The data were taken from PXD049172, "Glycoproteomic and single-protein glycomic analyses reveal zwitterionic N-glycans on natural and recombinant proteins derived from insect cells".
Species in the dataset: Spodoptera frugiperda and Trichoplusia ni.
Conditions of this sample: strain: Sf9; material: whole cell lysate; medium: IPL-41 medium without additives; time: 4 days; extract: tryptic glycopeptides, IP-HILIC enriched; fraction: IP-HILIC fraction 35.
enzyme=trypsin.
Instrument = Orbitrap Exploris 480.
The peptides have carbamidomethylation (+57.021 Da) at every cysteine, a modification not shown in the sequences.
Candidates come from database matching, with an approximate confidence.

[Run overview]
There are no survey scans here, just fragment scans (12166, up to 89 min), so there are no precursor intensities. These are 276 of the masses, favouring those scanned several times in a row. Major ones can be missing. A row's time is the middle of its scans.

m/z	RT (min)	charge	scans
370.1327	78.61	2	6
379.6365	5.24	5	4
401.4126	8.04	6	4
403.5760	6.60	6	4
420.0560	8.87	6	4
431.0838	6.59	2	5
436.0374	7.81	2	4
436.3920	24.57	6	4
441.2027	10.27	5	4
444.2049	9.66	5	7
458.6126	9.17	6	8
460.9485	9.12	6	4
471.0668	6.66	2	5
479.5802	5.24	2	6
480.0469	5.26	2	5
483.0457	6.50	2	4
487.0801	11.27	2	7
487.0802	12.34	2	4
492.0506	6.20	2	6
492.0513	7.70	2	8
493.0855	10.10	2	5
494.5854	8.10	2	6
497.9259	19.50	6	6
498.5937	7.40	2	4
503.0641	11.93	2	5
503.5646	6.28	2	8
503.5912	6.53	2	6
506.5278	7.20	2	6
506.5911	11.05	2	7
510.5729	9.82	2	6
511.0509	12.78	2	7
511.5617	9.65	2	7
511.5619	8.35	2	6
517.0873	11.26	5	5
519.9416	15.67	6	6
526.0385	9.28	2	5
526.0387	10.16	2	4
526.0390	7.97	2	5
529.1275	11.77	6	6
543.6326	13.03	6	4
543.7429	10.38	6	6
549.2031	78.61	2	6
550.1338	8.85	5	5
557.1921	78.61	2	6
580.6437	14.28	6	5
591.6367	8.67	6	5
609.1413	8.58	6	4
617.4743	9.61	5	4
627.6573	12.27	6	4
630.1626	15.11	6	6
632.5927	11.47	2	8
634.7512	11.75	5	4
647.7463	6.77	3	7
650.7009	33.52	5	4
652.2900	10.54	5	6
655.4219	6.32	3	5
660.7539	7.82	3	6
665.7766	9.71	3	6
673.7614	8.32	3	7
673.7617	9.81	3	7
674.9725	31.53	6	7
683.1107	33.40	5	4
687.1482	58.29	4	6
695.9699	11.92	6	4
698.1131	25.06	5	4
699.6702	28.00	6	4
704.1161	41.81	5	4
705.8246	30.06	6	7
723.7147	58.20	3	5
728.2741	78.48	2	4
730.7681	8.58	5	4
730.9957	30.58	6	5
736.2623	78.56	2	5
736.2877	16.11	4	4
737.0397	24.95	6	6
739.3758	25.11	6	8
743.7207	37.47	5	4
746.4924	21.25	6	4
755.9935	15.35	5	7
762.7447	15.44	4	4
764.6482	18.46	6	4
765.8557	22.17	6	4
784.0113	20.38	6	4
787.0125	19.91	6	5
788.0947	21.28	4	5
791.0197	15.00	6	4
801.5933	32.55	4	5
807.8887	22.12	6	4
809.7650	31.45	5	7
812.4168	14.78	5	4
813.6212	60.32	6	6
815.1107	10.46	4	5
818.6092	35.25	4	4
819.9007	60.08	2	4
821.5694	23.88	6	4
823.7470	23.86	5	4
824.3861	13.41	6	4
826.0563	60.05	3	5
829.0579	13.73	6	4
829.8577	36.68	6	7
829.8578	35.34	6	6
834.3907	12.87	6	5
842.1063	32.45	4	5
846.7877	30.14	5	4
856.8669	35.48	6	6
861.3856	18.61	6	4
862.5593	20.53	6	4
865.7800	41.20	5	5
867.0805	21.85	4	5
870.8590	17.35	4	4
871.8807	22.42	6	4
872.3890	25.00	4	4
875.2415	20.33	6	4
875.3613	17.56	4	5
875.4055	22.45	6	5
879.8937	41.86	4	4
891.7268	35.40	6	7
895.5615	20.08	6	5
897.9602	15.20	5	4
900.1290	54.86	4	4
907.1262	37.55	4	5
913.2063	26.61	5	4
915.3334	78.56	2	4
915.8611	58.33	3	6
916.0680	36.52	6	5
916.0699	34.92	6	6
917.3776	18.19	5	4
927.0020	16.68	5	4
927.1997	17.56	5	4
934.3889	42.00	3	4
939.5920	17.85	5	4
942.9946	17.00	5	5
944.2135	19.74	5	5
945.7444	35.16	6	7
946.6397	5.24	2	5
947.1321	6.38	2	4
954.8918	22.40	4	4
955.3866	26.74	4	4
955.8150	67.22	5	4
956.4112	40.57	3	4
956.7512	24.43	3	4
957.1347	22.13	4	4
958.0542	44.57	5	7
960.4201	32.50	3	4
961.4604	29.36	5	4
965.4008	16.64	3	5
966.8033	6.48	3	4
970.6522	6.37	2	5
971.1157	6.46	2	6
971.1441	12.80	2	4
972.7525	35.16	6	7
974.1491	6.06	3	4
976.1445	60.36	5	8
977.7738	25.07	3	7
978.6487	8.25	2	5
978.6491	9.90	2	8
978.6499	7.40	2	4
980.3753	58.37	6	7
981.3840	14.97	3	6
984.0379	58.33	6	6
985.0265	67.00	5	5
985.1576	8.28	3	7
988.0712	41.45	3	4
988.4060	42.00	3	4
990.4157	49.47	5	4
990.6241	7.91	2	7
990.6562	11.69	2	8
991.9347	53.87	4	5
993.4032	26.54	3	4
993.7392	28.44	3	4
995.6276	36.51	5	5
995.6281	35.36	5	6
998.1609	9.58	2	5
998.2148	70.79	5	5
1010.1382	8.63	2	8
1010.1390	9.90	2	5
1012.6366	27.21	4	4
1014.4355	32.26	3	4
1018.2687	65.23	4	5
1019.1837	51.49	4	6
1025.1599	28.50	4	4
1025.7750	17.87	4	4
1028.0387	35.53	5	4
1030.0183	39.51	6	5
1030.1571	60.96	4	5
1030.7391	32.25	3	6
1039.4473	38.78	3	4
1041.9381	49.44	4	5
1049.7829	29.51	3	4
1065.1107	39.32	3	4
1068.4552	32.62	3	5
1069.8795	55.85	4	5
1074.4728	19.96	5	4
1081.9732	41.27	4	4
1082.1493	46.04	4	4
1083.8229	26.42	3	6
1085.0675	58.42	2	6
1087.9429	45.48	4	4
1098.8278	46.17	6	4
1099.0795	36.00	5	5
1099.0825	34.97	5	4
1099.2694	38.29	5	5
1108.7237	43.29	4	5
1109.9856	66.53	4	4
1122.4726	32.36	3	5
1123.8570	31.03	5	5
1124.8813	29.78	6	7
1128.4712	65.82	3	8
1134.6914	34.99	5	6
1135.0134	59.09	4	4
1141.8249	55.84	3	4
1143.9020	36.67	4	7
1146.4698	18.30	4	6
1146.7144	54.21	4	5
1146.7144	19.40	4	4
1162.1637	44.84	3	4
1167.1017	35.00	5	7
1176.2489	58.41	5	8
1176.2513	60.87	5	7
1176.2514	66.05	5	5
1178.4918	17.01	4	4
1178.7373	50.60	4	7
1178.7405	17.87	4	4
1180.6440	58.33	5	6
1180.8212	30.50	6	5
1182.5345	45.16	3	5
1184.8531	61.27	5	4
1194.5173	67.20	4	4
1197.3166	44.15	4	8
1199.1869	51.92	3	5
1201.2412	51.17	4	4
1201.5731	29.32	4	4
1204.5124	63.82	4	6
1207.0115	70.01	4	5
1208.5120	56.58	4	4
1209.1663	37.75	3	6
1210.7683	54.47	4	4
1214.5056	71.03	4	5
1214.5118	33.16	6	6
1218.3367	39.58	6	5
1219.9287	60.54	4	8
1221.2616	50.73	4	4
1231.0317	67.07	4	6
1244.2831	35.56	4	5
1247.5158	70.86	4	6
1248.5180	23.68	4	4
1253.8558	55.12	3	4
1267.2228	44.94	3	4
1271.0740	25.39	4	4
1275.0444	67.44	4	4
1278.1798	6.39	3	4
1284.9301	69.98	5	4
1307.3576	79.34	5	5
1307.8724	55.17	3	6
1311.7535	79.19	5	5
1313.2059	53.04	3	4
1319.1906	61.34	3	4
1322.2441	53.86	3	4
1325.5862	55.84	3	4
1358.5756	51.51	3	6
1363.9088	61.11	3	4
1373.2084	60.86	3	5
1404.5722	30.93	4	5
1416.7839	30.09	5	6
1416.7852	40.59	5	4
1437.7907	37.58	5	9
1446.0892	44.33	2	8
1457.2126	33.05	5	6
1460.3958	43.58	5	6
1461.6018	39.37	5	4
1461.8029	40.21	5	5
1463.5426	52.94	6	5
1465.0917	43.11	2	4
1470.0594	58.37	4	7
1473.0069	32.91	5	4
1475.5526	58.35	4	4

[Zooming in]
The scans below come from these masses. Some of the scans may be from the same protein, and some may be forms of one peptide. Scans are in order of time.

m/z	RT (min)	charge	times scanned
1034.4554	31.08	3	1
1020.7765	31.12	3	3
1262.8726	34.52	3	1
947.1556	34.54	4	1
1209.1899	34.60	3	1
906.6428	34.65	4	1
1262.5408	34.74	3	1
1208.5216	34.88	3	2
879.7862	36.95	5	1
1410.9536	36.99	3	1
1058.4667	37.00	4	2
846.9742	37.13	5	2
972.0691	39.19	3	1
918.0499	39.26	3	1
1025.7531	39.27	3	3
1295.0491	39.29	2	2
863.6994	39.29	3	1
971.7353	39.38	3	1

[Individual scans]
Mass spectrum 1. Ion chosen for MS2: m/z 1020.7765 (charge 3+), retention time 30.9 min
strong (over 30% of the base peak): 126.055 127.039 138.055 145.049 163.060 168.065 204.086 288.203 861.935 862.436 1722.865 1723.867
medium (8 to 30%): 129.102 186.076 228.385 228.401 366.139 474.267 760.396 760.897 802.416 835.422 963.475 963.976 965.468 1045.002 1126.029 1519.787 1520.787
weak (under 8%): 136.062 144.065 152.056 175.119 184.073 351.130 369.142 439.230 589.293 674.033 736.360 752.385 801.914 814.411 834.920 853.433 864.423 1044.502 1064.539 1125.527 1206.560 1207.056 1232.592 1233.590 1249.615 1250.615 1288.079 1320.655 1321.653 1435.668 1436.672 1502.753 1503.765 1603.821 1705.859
Identified fragments: 862.436 = Y1++ M+1 | 204.086 = ox HexNAc | 138.055 = ox HexNAc fragment | 1723.867 = Y1 M+1 | 861.935 = Y1++ | 168.065 = ox HexNAc-2H2O | 288.203 = y2 | 1722.865 = Y1 | 760.897 = Y0++ M+1 | 963.976 = Y2++ M+1 | 186.076 = ox HexNAc-H2O | 760.396 = Y0++ | 965.468 = y8 | 1520.787 = Y0 M+1 | 366.139 = ox HexHexNAc | 1519.787 = Y0 | 963.475 = Y2++ | 474.267 = y4 | 1207.056 = Y5++ M+1 | 1044.502 = Y3++ | 736.360 = y6 | 864.423 = y7 | 175.119 = y1 | 144.065 = ox HexNAc fragment | 1064.539 = y9 | 439.230 = b5-NH3 | 1321.653 = y12 M+1 | 1233.590 = b12 M+1 | 1250.615 = y11 M+1 | 589.293 = y5 | 1320.655 = y12 | 1206.560 = Y5++ | 1125.527 = Y4++ | 1232.592 = b12 | 1249.615 = y11
Best match: KAAAN(+1540.53)VTQFDADLR
Conf.: fairly confident
Source protein: Adenosine deaminase (SFRICE_006874, A0A2H1VBV3)

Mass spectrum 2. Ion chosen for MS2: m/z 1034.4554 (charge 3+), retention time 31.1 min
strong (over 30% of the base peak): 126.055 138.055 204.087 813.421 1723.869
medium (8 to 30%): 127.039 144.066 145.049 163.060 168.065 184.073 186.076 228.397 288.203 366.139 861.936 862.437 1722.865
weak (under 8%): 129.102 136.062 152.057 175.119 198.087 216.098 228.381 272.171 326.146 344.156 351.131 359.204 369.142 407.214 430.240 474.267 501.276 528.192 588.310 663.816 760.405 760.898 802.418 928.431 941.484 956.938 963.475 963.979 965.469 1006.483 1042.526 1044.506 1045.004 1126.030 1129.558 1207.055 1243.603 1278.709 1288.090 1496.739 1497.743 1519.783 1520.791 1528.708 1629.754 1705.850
Identified fragments: 204.087 = ox HexNAc | 138.055 = ox HexNAc fragment | 1723.869 = Y1 M+1 | 168.065 = ox HexNAc-2H2O | 186.076 = ox HexNAc-H2O | 1722.865 = Y1 | 862.437 = Y1++ M+1 | 288.203 = y2 | 144.066 = ox HexNAc fragment | 861.936 = Y1++ | 366.139 = ox HexHexNAc | 1520.791 = Y0 M+1 | 1045.004 = Y3++ M+1 | 965.469 = y8 | 963.979 = Y2++ M+1 | 474.267 = y4 | 1519.783 = Y0 | 760.405 = Y0++ | 1044.506 = Y3++ | 528.192 = ox Hex2HexNAc | 175.119 = y1 | 963.475 = Y2++
Best match: KAAAN(+1581.56)VTQFDADLR
Conf.: fairly confident
Source protein: Adenosine deaminase (SFRICE_006874, A0A2H1VBV3)

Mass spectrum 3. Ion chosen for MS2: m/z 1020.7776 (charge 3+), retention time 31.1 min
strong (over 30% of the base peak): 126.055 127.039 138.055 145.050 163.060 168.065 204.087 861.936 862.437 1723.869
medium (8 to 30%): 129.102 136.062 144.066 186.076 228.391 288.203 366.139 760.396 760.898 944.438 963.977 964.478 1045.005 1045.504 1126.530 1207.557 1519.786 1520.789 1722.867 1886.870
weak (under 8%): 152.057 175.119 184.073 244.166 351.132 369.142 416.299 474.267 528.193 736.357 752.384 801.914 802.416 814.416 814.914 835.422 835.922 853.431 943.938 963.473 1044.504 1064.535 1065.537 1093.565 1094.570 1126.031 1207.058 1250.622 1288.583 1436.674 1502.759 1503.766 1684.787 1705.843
Identified fragments: 204.087 = ox HexNAc | 138.055 = ox HexNAc fragment | 168.065 = ox HexNAc-2H2O | 861.936 = Y1++ | 288.203 = y2 | 186.076 = ox HexNAc-H2O | 1722.867 = Y1 | 760.898 = Y0++ M+1 | 366.139 = ox HexHexNAc | 1520.789 = Y0 M+1 | 760.396 = Y0++ | 1519.786 = Y0 | 144.066 = ox HexNAc fragment | 963.473 = Y2++ | 474.267 = y4 | 175.119 = y1 | 528.193 = ox Hex2HexNAc | 1044.504 = Y3++ | 736.357 = y6 | 1065.537 = y9 M+1 | 1064.535 = y9
Best match: KAAAN(+1540.53)VTQFDADLR
Conf.: fairly confident
Source protein: Adenosine deaminase (SFRICE_006874, A0A2H1VBV3)

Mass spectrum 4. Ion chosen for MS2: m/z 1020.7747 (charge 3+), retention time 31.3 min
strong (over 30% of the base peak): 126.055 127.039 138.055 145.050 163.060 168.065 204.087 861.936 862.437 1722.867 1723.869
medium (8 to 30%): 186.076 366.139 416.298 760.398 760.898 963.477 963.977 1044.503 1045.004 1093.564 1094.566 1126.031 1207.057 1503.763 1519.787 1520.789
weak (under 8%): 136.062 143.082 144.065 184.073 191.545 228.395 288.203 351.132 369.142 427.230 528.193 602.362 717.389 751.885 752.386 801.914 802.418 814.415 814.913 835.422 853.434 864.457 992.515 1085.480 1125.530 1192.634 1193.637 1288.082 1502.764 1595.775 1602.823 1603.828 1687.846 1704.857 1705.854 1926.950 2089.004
Identified fragments: 204.087 = ox HexNAc | 1723.869 = Y1 M+1 | 138.055 = ox HexNAc fragment | 862.437 = Y1++ M+1 | 1722.867 = Y1 | 861.936 = Y1++ | 168.065 = ox HexNAc-2H2O | 186.076 = ox HexNAc-H2O | 963.977 = Y2++ M+1 | 1520.789 = Y0 M+1 | 1045.004 = Y3++ M+1 | 366.139 = ox HexHexNAc | 760.898 = Y0++ M+1 | 416.298 = y3 | 1519.787 = Y0 | 1094.566 = y9 M+1 | 1093.564 = y9 | 760.398 = Y0++ | 963.477 = Y2++ | 1044.503 = Y3++ | 602.362 = y5 | 864.457 = y7 | 144.065 = ox HexNAc fragment | 528.193 = ox Hex2HexNAc | 992.515 = y8 | 717.389 = y6 | 1125.530 = Y4++ | 427.230 = b5 | 1193.637 = y10 M+1 | 1192.634 = y10 | 143.082 = b2
Best match: AAAN(+1540.53)VTQFDADLRK
Conf.: fairly confident
Source protein: Adenosine deaminase (SFRICE_006874, A0A2H1VBV3)

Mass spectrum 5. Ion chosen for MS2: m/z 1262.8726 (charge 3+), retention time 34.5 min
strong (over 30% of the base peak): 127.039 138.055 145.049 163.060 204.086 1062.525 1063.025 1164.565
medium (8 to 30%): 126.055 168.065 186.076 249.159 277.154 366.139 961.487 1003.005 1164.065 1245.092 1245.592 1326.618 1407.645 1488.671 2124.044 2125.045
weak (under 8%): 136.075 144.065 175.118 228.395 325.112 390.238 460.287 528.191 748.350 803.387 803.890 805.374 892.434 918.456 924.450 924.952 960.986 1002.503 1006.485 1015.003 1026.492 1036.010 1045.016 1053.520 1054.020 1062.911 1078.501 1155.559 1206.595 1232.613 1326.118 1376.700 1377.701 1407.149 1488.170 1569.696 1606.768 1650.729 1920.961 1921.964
Identified fragments: 1063.025 = Y1++ M+1 | 204.086 = ox HexNAc | 1062.525 = Y1++ | 138.055 = ox HexNAc fragment | 1164.565 = Y2++ M+1 | 1245.592 = Y3++ M+1 | 1326.618 = Y4++ M+1 | 168.065 = ox HexNAc-2H2O | 2125.045 = Y1 M+1 | 1407.645 = Y5++ M+1 | 1164.065 = Y2++ | 186.076 = ox HexNAc-H2O | 961.487 = Y0++ M+1 | 1245.092 = Y3++ | 366.139 = ox HexHexNAc | 2124.044 = Y1 | 277.154 = b2 | 249.159 = a2 | 460.287 = y4 | 1326.118 = Y4++ | 960.986 = Y0++ | 175.118 = y1 | 136.075 = immonium Y | 1407.149 = Y5++ | 1921.964 = Y0 M+1 | 748.350 = b7 | 144.065 = ox HexNAc fragment | 1232.613 = b12 | 528.191 = ox Hex2HexNAc | 390.238 = b3 | 805.374 = b8 | 918.456 = b9 | 1920.961 = Y0
Best match: IYLEGGDGIKADN(+1864.63)DTALR via the M+1 peak
Conf.: fairly confident
Source protein: Protein sel-1 homolog 1 isoform X1 (LOC118275400, A0A9R0DQZ1)

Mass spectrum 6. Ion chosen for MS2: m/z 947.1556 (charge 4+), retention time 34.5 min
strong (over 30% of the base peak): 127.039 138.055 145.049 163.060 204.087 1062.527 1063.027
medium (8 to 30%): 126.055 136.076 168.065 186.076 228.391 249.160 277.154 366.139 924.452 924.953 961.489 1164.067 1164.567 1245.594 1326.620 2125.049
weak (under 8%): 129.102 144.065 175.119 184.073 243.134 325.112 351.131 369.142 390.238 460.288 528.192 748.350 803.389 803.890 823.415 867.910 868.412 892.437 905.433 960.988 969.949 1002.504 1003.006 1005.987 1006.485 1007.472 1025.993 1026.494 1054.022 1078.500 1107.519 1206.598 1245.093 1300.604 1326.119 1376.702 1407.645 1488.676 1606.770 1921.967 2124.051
Identified fragments: 1063.027 = Y1++ M+1 | 204.087 = ox HexNAc | 138.055 = ox HexNAc fragment | 1062.527 = Y1++ | 168.065 = ox HexNAc-2H2O | 249.160 = a2 | 186.076 = ox HexNAc-H2O | 277.154 = b2 | 2125.049 = Y1 M+1 | 136.076 = immonium Y | 961.489 = Y0++ M+1 | 366.139 = ox HexHexNAc | 1164.067 = Y2++ | 1245.093 = Y3++ | 460.288 = y4 | 144.065 = ox HexNAc fragment | 2124.051 = Y1 | 960.988 = Y0++ | 175.119 = y1 | 1326.119 = Y4++ | 390.238 = b3 | 528.192 = ox Hex2HexNAc | 748.350 = b7
Best match: IYLEGGDGIKADN(+1864.63)DTALR
Conf.: fairly confident
Source protein: Protein sel-1 homolog 1 isoform X1 (LOC118275400, A0A9R0DQZ1)

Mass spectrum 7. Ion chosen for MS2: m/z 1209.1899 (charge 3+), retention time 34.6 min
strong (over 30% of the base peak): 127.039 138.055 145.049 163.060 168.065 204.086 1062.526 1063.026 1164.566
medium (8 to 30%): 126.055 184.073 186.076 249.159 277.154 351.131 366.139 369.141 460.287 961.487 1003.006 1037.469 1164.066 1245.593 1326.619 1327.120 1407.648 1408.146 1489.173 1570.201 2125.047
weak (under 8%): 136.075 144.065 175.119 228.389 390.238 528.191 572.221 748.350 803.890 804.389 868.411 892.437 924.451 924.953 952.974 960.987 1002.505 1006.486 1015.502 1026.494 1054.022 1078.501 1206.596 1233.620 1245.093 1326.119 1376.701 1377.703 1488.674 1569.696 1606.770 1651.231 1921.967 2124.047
Identified fragments: 1063.026 = Y1++ M+1 | 138.055 = ox HexNAc fragment | 204.086 = ox HexNAc | 1062.526 = Y1++ | 168.065 = ox HexNAc-2H2O | 1164.566 = Y2++ M+1 | 1327.120 = Y4++ M+2 | 1245.593 = Y3++ M+1 | 186.076 = ox HexNAc-H2O | 2125.047 = Y1 M+1 | 277.154 = b2 | 1326.619 = Y4++ M+1 | 366.139 = ox HexHexNAc | 961.487 = Y0++ M+1 | 249.159 = a2 | 460.287 = y4 | 1164.066 = Y2++ | 1245.093 = Y3++ | 136.075 = immonium Y | 960.987 = Y0++ | 175.119 = y1 | 2124.047 = Y1 | 144.065 = ox HexNAc fragment | 528.191 = ox Hex2HexNAc | 748.350 = b7 | 1326.119 = Y4++ | 804.389 = y7 | 390.238 = b3
Best match: IYLEGGDGIKADN(+1702.58)DTALR via the M+2 peak
Conf.: fairly confident
Source protein: Protein sel-1 homolog 1 isoform X1 (LOC118275400, A0A9R0DQZ1)

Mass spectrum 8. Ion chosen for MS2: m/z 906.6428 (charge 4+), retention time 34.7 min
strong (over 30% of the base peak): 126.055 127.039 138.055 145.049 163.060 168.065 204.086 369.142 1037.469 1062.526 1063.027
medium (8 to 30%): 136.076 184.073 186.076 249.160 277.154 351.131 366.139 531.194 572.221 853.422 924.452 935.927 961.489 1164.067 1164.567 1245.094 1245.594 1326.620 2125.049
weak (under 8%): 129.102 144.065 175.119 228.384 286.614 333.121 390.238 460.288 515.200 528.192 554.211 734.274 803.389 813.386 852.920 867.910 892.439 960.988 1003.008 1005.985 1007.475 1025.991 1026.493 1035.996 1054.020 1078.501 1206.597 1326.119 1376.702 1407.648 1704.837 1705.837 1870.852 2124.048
Identified fragments: 138.055 = ox HexNAc fragment | 1063.027 = Y1++ M+1 | 204.086 = ox HexNAc | 1062.526 = Y1++ | 168.065 = ox HexNAc-2H2O | 1164.567 = Y2++ M+1 | 186.076 = ox HexNAc-H2O | 249.160 = a2 | 1245.594 = Y3++ M+1 | 277.154 = b2 | 1164.067 = Y2++ | 136.076 = immonium Y | 366.139 = ox HexHexNAc | 961.489 = Y0++ M+1 | 1326.620 = Y4++ M+1 | 1245.094 = Y3++ | 2125.049 = Y1 M+1 | 144.065 = ox HexNAc fragment | 960.988 = Y0++ | 460.288 = y4 | 2124.048 = Y1 | 1326.119 = Y4++ | 175.119 = y1 | 390.238 = b3 | 528.192 = ox Hex2HexNAc
Best match: IYLEGGDGIKADN(+1702.58)DTALR
Conf.: fairly confident
Source protein: Protein sel-1 homolog 1 isoform X1 (LOC118275400, A0A9R0DQZ1)

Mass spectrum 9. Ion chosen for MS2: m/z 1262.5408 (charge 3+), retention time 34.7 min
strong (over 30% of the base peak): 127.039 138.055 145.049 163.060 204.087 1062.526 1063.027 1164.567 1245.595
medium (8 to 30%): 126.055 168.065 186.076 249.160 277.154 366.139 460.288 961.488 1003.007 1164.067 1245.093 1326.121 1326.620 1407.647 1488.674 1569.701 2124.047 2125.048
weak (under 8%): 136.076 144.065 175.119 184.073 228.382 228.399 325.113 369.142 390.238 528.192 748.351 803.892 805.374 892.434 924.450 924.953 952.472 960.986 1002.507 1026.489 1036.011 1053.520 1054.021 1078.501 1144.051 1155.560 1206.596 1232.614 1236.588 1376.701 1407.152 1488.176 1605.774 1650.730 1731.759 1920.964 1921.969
Identified fragments: 1063.027 = Y1++ M+1 | 204.087 = ox HexNAc | 1062.526 = Y1++ | 138.055 = ox HexNAc fragment | 1164.567 = Y2++ M+1 | 1245.595 = Y3++ M+1 | 2125.048 = Y1 M+1 | 1326.620 = Y4++ M+1 | 168.065 = ox HexNAc-2H2O | 1164.067 = Y2++ | 2124.047 = Y1 | 186.076 = ox HexNAc-H2O | 1245.093 = Y3++ | 366.139 = ox HexHexNAc | 961.488 = Y0++ M+1 | 277.154 = b2 | 249.160 = a2 | 460.288 = y4 | 1326.121 = Y4++ | 960.986 = Y0++ | 1921.969 = Y0 M+1 | 175.119 = y1 | 748.351 = b7 | 1407.152 = Y5++ | 144.065 = ox HexNAc fragment | 136.076 = immonium Y | 528.192 = ox Hex2HexNAc | 1232.614 = b12 | 1920.964 = Y0 | 805.374 = b8 | 390.238 = b3
Best match: IYLEGGDGIKADN(+1864.63)DTALR
Conf.: fairly confident
Source protein: Protein sel-1 homolog 1 isoform X1 (LOC118275400, A0A9R0DQZ1)

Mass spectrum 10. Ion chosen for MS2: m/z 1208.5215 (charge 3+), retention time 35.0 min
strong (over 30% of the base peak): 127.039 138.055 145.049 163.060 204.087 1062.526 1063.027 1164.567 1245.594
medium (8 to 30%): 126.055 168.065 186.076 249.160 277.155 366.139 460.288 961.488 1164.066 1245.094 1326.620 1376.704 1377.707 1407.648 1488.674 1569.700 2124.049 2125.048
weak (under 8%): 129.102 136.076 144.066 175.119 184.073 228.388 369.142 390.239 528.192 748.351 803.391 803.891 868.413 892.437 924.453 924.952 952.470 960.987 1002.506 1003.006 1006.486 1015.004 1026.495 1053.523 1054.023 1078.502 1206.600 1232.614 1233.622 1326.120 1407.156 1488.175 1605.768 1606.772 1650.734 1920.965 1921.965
Identified fragments: 1063.027 = Y1++ M+1 | 204.087 = ox HexNAc | 138.055 = ox HexNAc fragment | 1062.526 = Y1++ | 1164.567 = Y2++ M+1 | 2125.048 = Y1 M+1 | 168.065 = ox HexNAc-2H2O | 186.076 = ox HexNAc-H2O | 2124.049 = Y1 | 1164.066 = Y2++ | 961.488 = Y0++ M+1 | 277.155 = b2 | 366.139 = ox HexHexNAc | 249.160 = a2 | 1245.094 = Y3++ | 460.288 = y4 | 960.987 = Y0++ | 748.351 = b7 | 1326.120 = Y4++ | 136.076 = immonium Y | 175.119 = y1 | 1921.965 = Y0 M+1 | 144.066 = ox HexNAc fragment | 1407.156 = Y5++ | 390.239 = b3 | 528.192 = ox Hex2HexNAc | 1233.622 = b12 M+1 | 1232.614 = b12 | 1920.965 = Y0
Best match: IYLEGGDGIKADN(+1702.58)DTALR
Conf.: fairly confident
Source protein: Protein sel-1 homolog 1 isoform X1 (LOC118275400, A0A9R0DQZ1)

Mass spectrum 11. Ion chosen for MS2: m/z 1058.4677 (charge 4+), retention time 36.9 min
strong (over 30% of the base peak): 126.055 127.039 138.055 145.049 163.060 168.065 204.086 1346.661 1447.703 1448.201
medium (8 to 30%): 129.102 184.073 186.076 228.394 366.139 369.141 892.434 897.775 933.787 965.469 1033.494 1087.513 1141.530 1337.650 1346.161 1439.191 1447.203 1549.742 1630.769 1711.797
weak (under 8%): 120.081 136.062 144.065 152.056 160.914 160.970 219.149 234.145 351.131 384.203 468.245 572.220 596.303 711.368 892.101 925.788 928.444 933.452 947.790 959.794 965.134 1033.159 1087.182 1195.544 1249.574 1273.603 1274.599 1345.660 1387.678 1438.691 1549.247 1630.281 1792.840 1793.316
Identified fragments: 204.086 = ox HexNAc | 138.055 = ox HexNAc fragment | 168.065 = ox HexNAc-2H2O | 1346.661 = Y0++ M+2 | 186.076 = ox HexNAc-H2O | 1346.161 = Y0++ M+1 | 366.139 = ox HexHexNAc | 1447.203 = Y1++ | 129.102 = y1-H2O | 468.245 = y4 | 120.081 = immonium F | 144.065 = ox HexNAc fragment | 234.145 = y2 | 965.134 = Y1+++ | 596.303 = y5 | 1345.660 = Y0++ | 384.203 = b3 | 219.149 = a2 | 1274.599 = y11 M+1 | 711.368 = b6 | 1273.603 = y11
Best match: VFHNGRPYGKFN(+1540.53)GTEYNIQSFSK
Conf.: fairly confident
Source protein: SFRICE_025575 (LOC118271846, A0A2H1X1S4)

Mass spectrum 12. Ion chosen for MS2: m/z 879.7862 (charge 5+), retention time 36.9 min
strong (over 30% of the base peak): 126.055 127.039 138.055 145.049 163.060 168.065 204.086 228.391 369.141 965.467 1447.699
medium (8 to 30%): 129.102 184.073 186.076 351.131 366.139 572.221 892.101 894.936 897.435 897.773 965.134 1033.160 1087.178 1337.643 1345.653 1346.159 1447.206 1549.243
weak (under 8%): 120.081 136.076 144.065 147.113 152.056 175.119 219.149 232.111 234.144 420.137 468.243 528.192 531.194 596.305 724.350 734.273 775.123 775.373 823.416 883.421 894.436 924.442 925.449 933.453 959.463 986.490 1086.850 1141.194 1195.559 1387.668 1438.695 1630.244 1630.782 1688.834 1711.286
Identified fragments: 138.055 = ox HexNAc fragment | 204.086 = ox HexNAc | 965.467 = Y1+++ M+1 | 1447.699 = Y1++ M+1 | 168.065 = ox HexNAc-2H2O | 186.076 = ox HexNAc-H2O | 1346.159 = Y0++ M+1 | 965.134 = Y1+++ | 1087.178 = Y3+++ M+1 | 897.773 = Y0+++ M+1 | 1447.206 = Y1++ | 366.139 = ox HexHexNAc | 129.102 = y1-H2O | 1345.653 = Y0++ | 897.435 = Y0+++ | 925.449 = b16-H2O++ | 120.081 = immonium F | 234.144 = y2 | 144.065 = ox HexNAc fragment | 468.243 = y4 | 596.305 = y5 | 986.490 = y8 | 1086.850 = Y3+++ | 136.076 = immonium Y | 528.192 = ox Hex2HexNAc | 823.416 = y7 | 219.149 = a2 | 147.113 = y1
Best match: VFHNGRPYGKFN(+1702.58)GTEYNIQSFSK via the M+2 peak
Conf.: fairly confident
Source protein: SFRICE_025575 (LOC118271846, A0A2H1X1S4)

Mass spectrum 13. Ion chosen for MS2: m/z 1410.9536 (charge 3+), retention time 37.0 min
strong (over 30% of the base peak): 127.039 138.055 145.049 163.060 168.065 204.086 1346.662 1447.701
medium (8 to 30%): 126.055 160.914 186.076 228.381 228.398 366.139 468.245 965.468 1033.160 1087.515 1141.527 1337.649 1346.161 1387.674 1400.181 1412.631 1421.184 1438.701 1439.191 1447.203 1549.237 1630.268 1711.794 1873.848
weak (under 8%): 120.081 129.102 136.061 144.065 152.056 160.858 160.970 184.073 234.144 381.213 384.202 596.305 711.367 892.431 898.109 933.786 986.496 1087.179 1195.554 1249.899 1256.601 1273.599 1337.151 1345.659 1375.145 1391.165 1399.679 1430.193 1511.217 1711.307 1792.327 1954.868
Identified fragments: 138.055 = ox HexNAc fragment | 204.086 = ox HexNAc | 168.065 = ox HexNAc-2H2O | 186.076 = ox HexNAc-H2O | 1447.203 = Y1++ | 366.139 = ox HexHexNAc | 468.245 = y4 | 596.305 = y5 | 144.065 = ox HexNAc fragment | 711.367 = b6 | 384.202 = b3 | 1345.659 = Y0++ | 986.496 = y8 | 234.144 = y2 | 129.102 = y1-H2O | 1273.599 = y11 | 120.081 = immonium F | 381.213 = y3
Best match: VFHNGRPYGKFN(+1540.53)GTEYNIQSFSK
Conf.: fairly confident
Source protein: SFRICE_025575 (LOC118271846, A0A2H1X1S4)

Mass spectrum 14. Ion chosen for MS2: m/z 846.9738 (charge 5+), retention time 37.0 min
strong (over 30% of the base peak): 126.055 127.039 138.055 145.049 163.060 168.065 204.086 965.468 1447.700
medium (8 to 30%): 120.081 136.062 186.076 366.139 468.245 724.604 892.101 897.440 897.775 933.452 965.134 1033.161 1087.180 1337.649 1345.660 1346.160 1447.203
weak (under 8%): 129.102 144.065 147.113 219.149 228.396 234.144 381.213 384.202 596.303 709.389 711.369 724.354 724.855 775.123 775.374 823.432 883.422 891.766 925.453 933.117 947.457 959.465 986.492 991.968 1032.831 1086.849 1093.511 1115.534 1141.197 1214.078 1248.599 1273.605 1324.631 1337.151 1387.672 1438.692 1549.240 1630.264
Identified fragments: 138.055 = ox HexNAc fragment | 204.086 = ox HexNAc | 168.065 = ox HexNAc-2H2O | 897.775 = Y0+++ M+1 | 1346.160 = Y0++ M+1 | 965.134 = Y1+++ | 186.076 = ox HexNAc-H2O | 1447.203 = Y1++ | 366.139 = ox HexHexNAc | 897.440 = Y0+++ | 120.081 = immonium F | 1345.660 = Y0++ | 468.245 = y4 | 234.144 = y2 | 144.065 = ox HexNAc fragment | 596.303 = y5 | 384.202 = b3 | 219.149 = a2 | 986.492 = y8 | 129.102 = y1-H2O | 823.432 = y7 | 1032.831 = Y2+++ | 147.113 = y1 | 711.369 = b6 | 1086.849 = Y3+++ | 1273.605 = y11 | 709.389 = y6 | 381.213 = y3 | 1214.078 = y21-NH3++ | 1115.534 = y9
Best match: VFHNGRPYGKFN(+1540.53)GTEYNIQSFSK
Conf.: fairly confident
Source protein: SFRICE_025575 (LOC118271846, A0A2H1X1S4)

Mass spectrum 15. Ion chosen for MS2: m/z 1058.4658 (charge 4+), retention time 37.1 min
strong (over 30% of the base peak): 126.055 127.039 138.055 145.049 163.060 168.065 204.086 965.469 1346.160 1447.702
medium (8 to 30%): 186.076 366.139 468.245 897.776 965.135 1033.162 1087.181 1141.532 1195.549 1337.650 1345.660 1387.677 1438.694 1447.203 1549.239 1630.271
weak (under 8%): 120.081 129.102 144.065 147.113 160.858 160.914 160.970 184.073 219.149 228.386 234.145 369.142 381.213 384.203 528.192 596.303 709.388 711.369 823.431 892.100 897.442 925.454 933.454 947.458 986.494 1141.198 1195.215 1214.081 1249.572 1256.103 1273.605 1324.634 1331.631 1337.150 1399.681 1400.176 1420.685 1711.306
Identified fragments: 138.055 = ox HexNAc fragment | 204.086 = ox HexNAc | 168.065 = ox HexNAc-2H2O | 1346.160 = Y0++ M+1 | 186.076 = ox HexNAc-H2O | 1447.203 = Y1++ | 366.139 = ox HexHexNAc | 897.776 = Y0+++ M+1 | 1345.660 = Y0++ | 965.135 = Y1+++ | 468.245 = y4 | 120.081 = immonium F | 596.303 = y5 | 234.145 = y2 | 144.065 = ox HexNAc fragment | 129.102 = y1-H2O | 711.369 = b6 | 384.203 = b3 | 1273.605 = y11 | 986.494 = y8 | 823.431 = y7 | 147.113 = y1 | 219.149 = a2 | 528.192 = ox Hex2HexNAc | 897.442 = Y0+++ | 381.213 = y3 | 709.388 = y6 | 1214.081 = y21-NH3++
Best match: VFHNGRPYGKFN(+1540.53)GTEYNIQSFSK
Conf.: fairly confident
Source protein: SFRICE_025575 (LOC118271846, A0A2H1X1S4)

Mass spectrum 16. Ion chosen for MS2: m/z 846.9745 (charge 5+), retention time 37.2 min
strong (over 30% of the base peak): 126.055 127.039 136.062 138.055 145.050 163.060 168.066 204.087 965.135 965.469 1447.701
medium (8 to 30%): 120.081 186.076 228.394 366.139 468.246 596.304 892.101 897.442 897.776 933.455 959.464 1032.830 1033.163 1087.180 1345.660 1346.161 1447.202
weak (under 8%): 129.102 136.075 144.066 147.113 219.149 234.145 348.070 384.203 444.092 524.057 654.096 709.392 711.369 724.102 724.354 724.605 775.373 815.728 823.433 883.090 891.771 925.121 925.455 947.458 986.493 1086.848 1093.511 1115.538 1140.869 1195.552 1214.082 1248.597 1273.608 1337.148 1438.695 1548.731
Identified fragments: 965.469 = Y1+++ M+1 | 138.055 = ox HexNAc fragment | 204.087 = ox HexNAc | 1447.701 = Y1++ M+1 | 965.135 = Y1+++ | 168.066 = ox HexNAc-2H2O | 1346.161 = Y0++ M+1 | 1447.202 = Y1++ | 897.776 = Y0+++ M+1 | 1033.163 = Y2+++ M+1 | 186.076 = ox HexNAc-H2O | 1087.180 = Y3+++ M+1 | 366.139 = ox HexHexNAc | 897.442 = Y0+++ | 1345.660 = Y0++ | 1032.830 = Y2+++ | 468.246 = y4 | 120.081 = immonium F | 596.304 = y5 | 724.354 = Y1++++ M+1 | 724.605 = Y1++++ M+2 | 129.102 = y1-H2O | 234.145 = y2 | 144.066 = ox HexNAc fragment | 1086.848 = Y3+++ | 986.493 = y8 | 384.203 = b3 | 219.149 = a2 | 823.433 = y7 | 147.113 = y1 | 1273.608 = y11 | 711.369 = b6 | 1115.538 = y9 | 1214.082 = y21-NH3++ | 709.392 = y6 | 136.075 = immonium Y | 724.102 = Y1++++ | 1548.731 = Y2++ | 1140.869 = Y4+++
Best match: VFHNGRPYGKFN(+1540.53)GTEYNIQSFSK
Conf.: fairly confident
Source protein: SFRICE_025575 (LOC118271846, A0A2H1X1S4)

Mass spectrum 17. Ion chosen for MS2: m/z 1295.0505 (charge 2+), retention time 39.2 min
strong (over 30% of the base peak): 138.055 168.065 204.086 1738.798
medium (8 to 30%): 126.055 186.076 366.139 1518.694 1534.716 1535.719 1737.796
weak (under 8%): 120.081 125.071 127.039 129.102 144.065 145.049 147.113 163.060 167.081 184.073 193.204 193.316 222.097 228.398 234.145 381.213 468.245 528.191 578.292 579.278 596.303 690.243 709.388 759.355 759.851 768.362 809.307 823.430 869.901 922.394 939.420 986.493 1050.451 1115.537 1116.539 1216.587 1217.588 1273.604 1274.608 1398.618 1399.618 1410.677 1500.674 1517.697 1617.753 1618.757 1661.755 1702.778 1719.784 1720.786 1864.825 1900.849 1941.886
Identified fragments: 204.086 = ox HexNAc | 138.055 = ox HexNAc fragment | 168.065 = ox HexNAc-2H2O | 1737.796 = Y1 | 186.076 = ox HexNAc-H2O | 366.139 = ox HexHexNAc | 1534.716 = Y0 | 1274.608 = y11 M+1 | 596.303 = y5 | 986.493 = y8 | 823.430 = y7 | 144.065 = ox HexNAc fragment | 120.081 = immonium F | 1273.604 = y11 | 468.245 = y4 | 709.388 = y6 | 1116.539 = y9 M+1 | 1115.537 = y9 | 234.145 = y2 | 528.191 = ox Hex2HexNAc | 922.394 = b8-NH3 | 579.278 = y5-NH3 | 939.420 = b8 | 381.213 = y3 | 129.102 = y1-H2O | 1050.451 = b9-NH3 | 809.307 = b7-NH3 | 147.113 = y1 | 578.292 = y5-H2O | 1217.588 = y10 M+1 | 1216.587 = y10
Best match: FN(+1054.37)GTEYNIQSFSK
Conf.: fairly confident
Source protein: SFRICE_025575 (LOC118271846, A0A2H1X1S4)

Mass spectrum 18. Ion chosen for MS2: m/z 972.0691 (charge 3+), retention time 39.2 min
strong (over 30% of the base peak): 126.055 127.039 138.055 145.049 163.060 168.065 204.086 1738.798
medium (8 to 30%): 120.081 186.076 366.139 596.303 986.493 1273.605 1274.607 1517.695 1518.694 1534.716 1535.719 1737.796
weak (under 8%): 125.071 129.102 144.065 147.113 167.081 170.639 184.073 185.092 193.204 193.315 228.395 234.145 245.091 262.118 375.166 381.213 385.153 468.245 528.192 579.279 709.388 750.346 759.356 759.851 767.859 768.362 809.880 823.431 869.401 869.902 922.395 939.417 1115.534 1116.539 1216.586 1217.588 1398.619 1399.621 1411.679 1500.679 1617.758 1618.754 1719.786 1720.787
Identified fragments: 204.086 = ox HexNAc | 138.055 = ox HexNAc fragment | 1738.798 = Y1 M+1 | 168.065 = ox HexNAc-2H2O | 1535.719 = Y0 M+1 | 1737.796 = Y1 | 186.076 = ox HexNAc-H2O | 1534.716 = Y0 | 366.139 = ox HexHexNAc | 1274.607 = y11 M+1 | 120.081 = immonium F | 596.303 = y5 | 1273.605 = y11 | 986.493 = y8 | 869.902 = Y1++ M+1 | 144.065 = ox HexNAc fragment | 823.431 = y7 | 468.245 = y4 | 768.362 = Y0++ M+1 | 1116.539 = y9 M+1 | 1115.534 = y9 | 709.388 = y6 | 234.145 = y2 | 767.859 = Y0++ | 869.401 = Y1++ | 262.118 = b2 | 528.192 = ox Hex2HexNAc | 922.395 = b8-NH3 | 1217.588 = y10 M+1 | 381.213 = y3 | 1216.586 = y10 | 147.113 = y1 | 579.279 = y5-NH3 | 129.102 = y1-H2O | 939.417 = b8 | 245.091 = b2-NH3
Best match: FN(+1378.48)GTEYNIQSFSK via the M+1 peak
Conf.: fairly confident
Source protein: SFRICE_025575 (LOC118271846, A0A2H1X1S4)

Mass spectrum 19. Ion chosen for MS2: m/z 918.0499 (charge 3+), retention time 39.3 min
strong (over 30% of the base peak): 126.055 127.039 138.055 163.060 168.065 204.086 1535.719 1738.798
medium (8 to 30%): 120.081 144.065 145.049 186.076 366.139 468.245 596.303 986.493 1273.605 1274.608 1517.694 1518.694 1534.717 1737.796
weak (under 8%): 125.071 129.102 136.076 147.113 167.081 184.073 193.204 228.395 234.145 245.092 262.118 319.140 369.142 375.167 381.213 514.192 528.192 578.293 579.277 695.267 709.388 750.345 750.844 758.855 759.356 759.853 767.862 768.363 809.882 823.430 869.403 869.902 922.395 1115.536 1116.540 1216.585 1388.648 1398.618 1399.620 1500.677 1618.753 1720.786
Identified fragments: 204.086 = ox HexNAc | 138.055 = ox HexNAc fragment | 1738.798 = Y1 M+1 | 168.065 = ox HexNAc-2H2O | 1535.719 = Y0 M+1 | 186.076 = ox HexNAc-H2O | 1534.717 = Y0 | 1737.796 = Y1 | 120.081 = immonium F | 1274.608 = y11 M+1 | 366.139 = ox HexHexNAc | 986.493 = y8 | 1273.605 = y11 | 596.303 = y5 | 144.065 = ox HexNAc fragment | 468.245 = y4 | 823.430 = y7 | 1116.540 = y9 M+1 | 869.902 = Y1++ M+1 | 1115.536 = y9 | 768.363 = Y0++ M+1 | 234.145 = y2 | 709.388 = y6 | 129.102 = y1-H2O | 262.118 = b2 | 136.076 = immonium Y | 767.862 = Y0++ | 869.403 = Y1++ | 579.277 = y5-NH3 | 1216.585 = y10 | 381.213 = y3 | 147.113 = y1 | 922.395 = b8-NH3 | 528.192 = ox Hex2HexNAc | 578.293 = y5-H2O | 319.140 = b3 | 245.092 = b2-NH3 | 695.267 = b6-NH3
Best match: FN(+1216.42)GTEYNIQSFSK via the M+1 peak
Conf.: fairly confident
Source protein: SFRICE_025575 (LOC118271846, A0A2H1X1S4)

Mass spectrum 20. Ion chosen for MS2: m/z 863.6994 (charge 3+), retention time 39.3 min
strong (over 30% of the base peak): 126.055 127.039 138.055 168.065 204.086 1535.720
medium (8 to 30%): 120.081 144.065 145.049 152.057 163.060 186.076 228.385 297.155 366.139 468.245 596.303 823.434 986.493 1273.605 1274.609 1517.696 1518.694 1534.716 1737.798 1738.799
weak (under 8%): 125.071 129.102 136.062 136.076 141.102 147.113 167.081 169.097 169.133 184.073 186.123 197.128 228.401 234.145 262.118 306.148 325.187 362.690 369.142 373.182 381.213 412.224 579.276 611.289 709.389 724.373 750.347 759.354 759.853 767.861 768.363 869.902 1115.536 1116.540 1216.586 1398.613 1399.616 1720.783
Identified fragments: 138.055 = ox HexNAc fragment | 204.086 = ox HexNAc | 168.065 = ox HexNAc-2H2O | 186.076 = ox HexNAc-H2O | 120.081 = immonium F | 1534.716 = Y0 | 823.434 = y7 | 1274.609 = y11 M+1 | 1737.798 = Y1 | 1273.605 = y11 | 144.065 = ox HexNAc fragment | 986.493 = y8 | 366.139 = ox HexHexNAc | 596.303 = y5 | 468.245 = y4 | 129.102 = y1-H2O | 1116.540 = y9 M+1 | 1115.536 = y9 | 709.389 = y6 | 234.145 = y2 | 262.118 = b2 | 147.113 = y1 | 136.076 = immonium Y | 381.213 = y3 | 1216.586 = y10 | 579.276 = y5-NH3 | 412.224 = y7++ | 767.861 = Y0++
Best match: FN(+1054.37)GTEYNIQSFSK
Conf.: fairly confident
Source protein: SFRICE_025575 (LOC118271846, A0A2H1X1S4)

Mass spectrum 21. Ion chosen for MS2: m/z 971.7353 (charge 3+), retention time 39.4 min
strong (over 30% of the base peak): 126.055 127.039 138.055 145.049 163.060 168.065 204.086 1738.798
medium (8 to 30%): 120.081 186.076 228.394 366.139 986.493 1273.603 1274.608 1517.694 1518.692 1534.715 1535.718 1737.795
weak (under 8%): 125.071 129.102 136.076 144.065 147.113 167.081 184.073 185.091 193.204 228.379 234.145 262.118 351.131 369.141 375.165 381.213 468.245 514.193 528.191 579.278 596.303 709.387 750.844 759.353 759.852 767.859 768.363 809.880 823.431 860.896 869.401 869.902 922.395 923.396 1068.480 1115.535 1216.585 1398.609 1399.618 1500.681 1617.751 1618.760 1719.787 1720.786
Identified fragments: 204.086 = ox HexNAc | 138.055 = ox HexNAc fragment | 1738.798 = Y1 M+1 | 168.065 = ox HexNAc-2H2O | 186.076 = ox HexNAc-H2O | 1737.795 = Y1 | 1534.715 = Y0 | 366.139 = ox HexHexNAc | 1274.608 = y11 M+1 | 120.081 = immonium F | 1273.603 = y11 | 986.493 = y8 | 596.303 = y5 | 144.065 = ox HexNAc fragment | 823.431 = y7 | 869.902 = Y1++ M+1 | 468.245 = y4 | 709.387 = y6 | 1115.535 = y9 | 234.145 = y2 | 869.401 = Y1++ | 129.102 = y1-H2O | 767.859 = Y0++ | 262.118 = b2 | 381.213 = y3 | 1216.585 = y10 | 528.191 = ox Hex2HexNAc | 136.076 = immonium Y | 147.113 = y1 | 579.278 = y5-NH3 | 923.396 = b8-NH3 M+1 | 922.395 = b8-NH3
Best match: FN(+1378.48)GTEYNIQSFSK
Conf.: fairly confident
Source protein: SFRICE_025575 (LOC118271846, A0A2H1X1S4)

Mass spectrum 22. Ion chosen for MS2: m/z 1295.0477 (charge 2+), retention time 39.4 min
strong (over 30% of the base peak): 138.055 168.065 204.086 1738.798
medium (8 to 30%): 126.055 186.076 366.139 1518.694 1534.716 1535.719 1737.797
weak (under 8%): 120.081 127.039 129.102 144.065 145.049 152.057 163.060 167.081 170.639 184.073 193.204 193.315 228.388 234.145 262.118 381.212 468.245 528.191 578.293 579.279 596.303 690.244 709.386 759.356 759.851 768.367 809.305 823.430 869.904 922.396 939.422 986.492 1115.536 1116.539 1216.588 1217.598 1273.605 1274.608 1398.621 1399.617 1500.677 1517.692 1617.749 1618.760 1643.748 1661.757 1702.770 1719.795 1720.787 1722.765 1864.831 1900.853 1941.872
Identified fragments: 204.086 = ox HexNAc | 138.055 = ox HexNAc fragment | 168.065 = ox HexNAc-2H2O | 1737.797 = Y1 | 186.076 = ox HexNAc-H2O | 366.139 = ox HexHexNAc | 1534.716 = Y0 | 1274.608 = y11 M+1 | 596.303 = y5 | 144.065 = ox HexNAc fragment | 823.430 = y7 | 986.492 = y8 | 468.245 = y4 | 1273.605 = y11 | 120.081 = immonium F | 709.386 = y6 | 1116.539 = y9 M+1 | 129.102 = y1-H2O | 1115.536 = y9 | 234.145 = y2 | 579.279 = y5-NH3 | 939.422 = b8 | 922.396 = b8-NH3 | 528.191 = ox Hex2HexNAc | 381.212 = y3 | 809.305 = b7-NH3 | 578.293 = y5-H2O | 262.118 = b2 | 1217.598 = y10 M+1 | 1216.588 = y10
Best match: FN(+1054.37)GTEYNIQSFSK
Conf.: fairly confident
Source protein: SFRICE_025575 (LOC118271846, A0A2H1X1S4)

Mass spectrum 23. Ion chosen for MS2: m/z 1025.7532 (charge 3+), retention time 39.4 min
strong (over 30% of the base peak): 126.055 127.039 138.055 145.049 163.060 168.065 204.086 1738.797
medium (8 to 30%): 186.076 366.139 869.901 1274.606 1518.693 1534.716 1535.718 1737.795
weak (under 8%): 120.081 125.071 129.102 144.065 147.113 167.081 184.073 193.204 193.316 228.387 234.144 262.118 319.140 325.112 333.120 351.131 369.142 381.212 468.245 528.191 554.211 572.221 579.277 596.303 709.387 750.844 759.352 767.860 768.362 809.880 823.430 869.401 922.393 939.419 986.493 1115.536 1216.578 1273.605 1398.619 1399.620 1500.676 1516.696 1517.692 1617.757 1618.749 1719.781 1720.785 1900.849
Identified fragments: 204.086 = ox HexNAc | 138.055 = ox HexNAc fragment | 1738.797 = Y1 M+1 | 168.065 = ox HexNAc-2H2O | 1737.795 = Y1 | 1535.718 = Y0 M+1 | 186.076 = ox HexNAc-H2O | 1534.716 = Y0 | 366.139 = ox HexHexNAc | 869.901 = Y1++ M+1 | 1274.606 = y11 M+1 | 1273.605 = y11 | 120.081 = immonium F | 986.493 = y8 | 596.303 = y5 | 823.430 = y7 | 468.245 = y4 | 144.065 = ox HexNAc fragment | 869.401 = Y1++ | 768.362 = Y0++ M+1 | 1115.536 = y9 | 709.387 = y6 | 234.144 = y2 | 767.860 = Y0++ | 528.191 = ox Hex2HexNAc | 381.212 = y3 | 262.118 = b2 | 1216.578 = y10 | 579.277 = y5-NH3 | 129.102 = y1-H2O | 922.393 = b8-NH3 | 147.113 = y1 | 319.140 = b3 | 939.419 = b8
Best match: FN(+1540.53)GTEYNIQSFSK
Conf.: fairly confident
Source protein: SFRICE_025575 (LOC118271846, A0A2H1X1S4)

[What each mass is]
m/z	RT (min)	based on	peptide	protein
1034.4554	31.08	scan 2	KAAAN(+1581.56)VTQFDADLR	Adenosine deaminase (A0A2H1VBV3)
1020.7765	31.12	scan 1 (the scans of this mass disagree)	KAAAN(+1540.53)VTQFDADLR	Adenosine deaminase (A0A2H1VBV3)
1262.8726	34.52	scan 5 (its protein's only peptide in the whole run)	IYLEGGDGIKADN(+1864.63)DTALR via the M+1 peak	Protein sel-1 homolog 1 isoform X1 (A0A9R0DQZ1) (rests on one peptide)
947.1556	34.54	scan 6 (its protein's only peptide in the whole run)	IYLEGGDGIKADN(+1864.63)DTALR	Protein sel-1 homolog 1 isoform X1 (A0A9R0DQZ1) (rests on one peptide)
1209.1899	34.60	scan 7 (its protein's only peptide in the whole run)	IYLEGGDGIKADN(+1702.58)DTALR via the M+2 peak	Protein sel-1 homolog 1 isoform X1 (A0A9R0DQZ1) (rests on one peptide)
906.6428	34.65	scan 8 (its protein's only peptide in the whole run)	IYLEGGDGIKADN(+1702.58)DTALR	Protein sel-1 homolog 1 isoform X1 (A0A9R0DQZ1) (rests on one peptide)
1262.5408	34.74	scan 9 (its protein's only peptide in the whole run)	IYLEGGDGIKADN(+1864.63)DTALR	Protein sel-1 homolog 1 isoform X1 (A0A9R0DQZ1) (rests on one peptide)
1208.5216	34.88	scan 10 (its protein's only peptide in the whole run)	IYLEGGDGIKADN(+1702.58)DTALR	Protein sel-1 homolog 1 isoform X1 (A0A9R0DQZ1) (rests on one peptide)
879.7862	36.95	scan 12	VFHNGRPYGKFN(+1702.58)GTEYNIQSFSK via the M+2 peak	SFRICE_025575 (A0A2H1X1S4)
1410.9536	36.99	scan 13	VFHNGRPYGKFN(+1540.53)GTEYNIQSFSK	SFRICE_025575 (A0A2H1X1S4)
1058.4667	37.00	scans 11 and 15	VFHNGRPYGKFN(+1540.53)GTEYNIQSFSK	SFRICE_025575 (A0A2H1X1S4)
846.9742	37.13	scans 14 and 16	VFHNGRPYGKFN(+1540.53)GTEYNIQSFSK	SFRICE_025575 (A0A2H1X1S4)
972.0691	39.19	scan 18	FN(+1378.48)GTEYNIQSFSK via the M+1 peak	SFRICE_025575 (A0A2H1X1S4)
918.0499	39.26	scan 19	FN(+1216.42)GTEYNIQSFSK via the M+1 peak	SFRICE_025575 (A0A2H1X1S4)
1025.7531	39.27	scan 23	FN(+1540.53)GTEYNIQSFSK	SFRICE_025575 (A0A2H1X1S4)
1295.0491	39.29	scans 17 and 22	FN(+1054.37)GTEYNIQSFSK	SFRICE_025575 (A0A2H1X1S4)
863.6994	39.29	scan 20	FN(+1054.37)GTEYNIQSFSK	SFRICE_025575 (A0A2H1X1S4)
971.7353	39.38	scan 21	FN(+1378.48)GTEYNIQSFSK	SFRICE_025575 (A0A2H1X1S4)

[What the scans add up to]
- Scans 1, 2, 3 and 4: 2 peptides of Adenosine deaminase (SFRICE_006874, A0A2H1VBV3). These scans cover residues 159-173 of its 576 residues.
- Scans 11, 12, 13, 14, 15, 16, 17, 18, 19, 20, 21, 22 and 23: 2 peptides of SFRICE_025575 (LOC118271846, A0A2H1X1S4). These scans cover residues 195-217 of its 296 residues.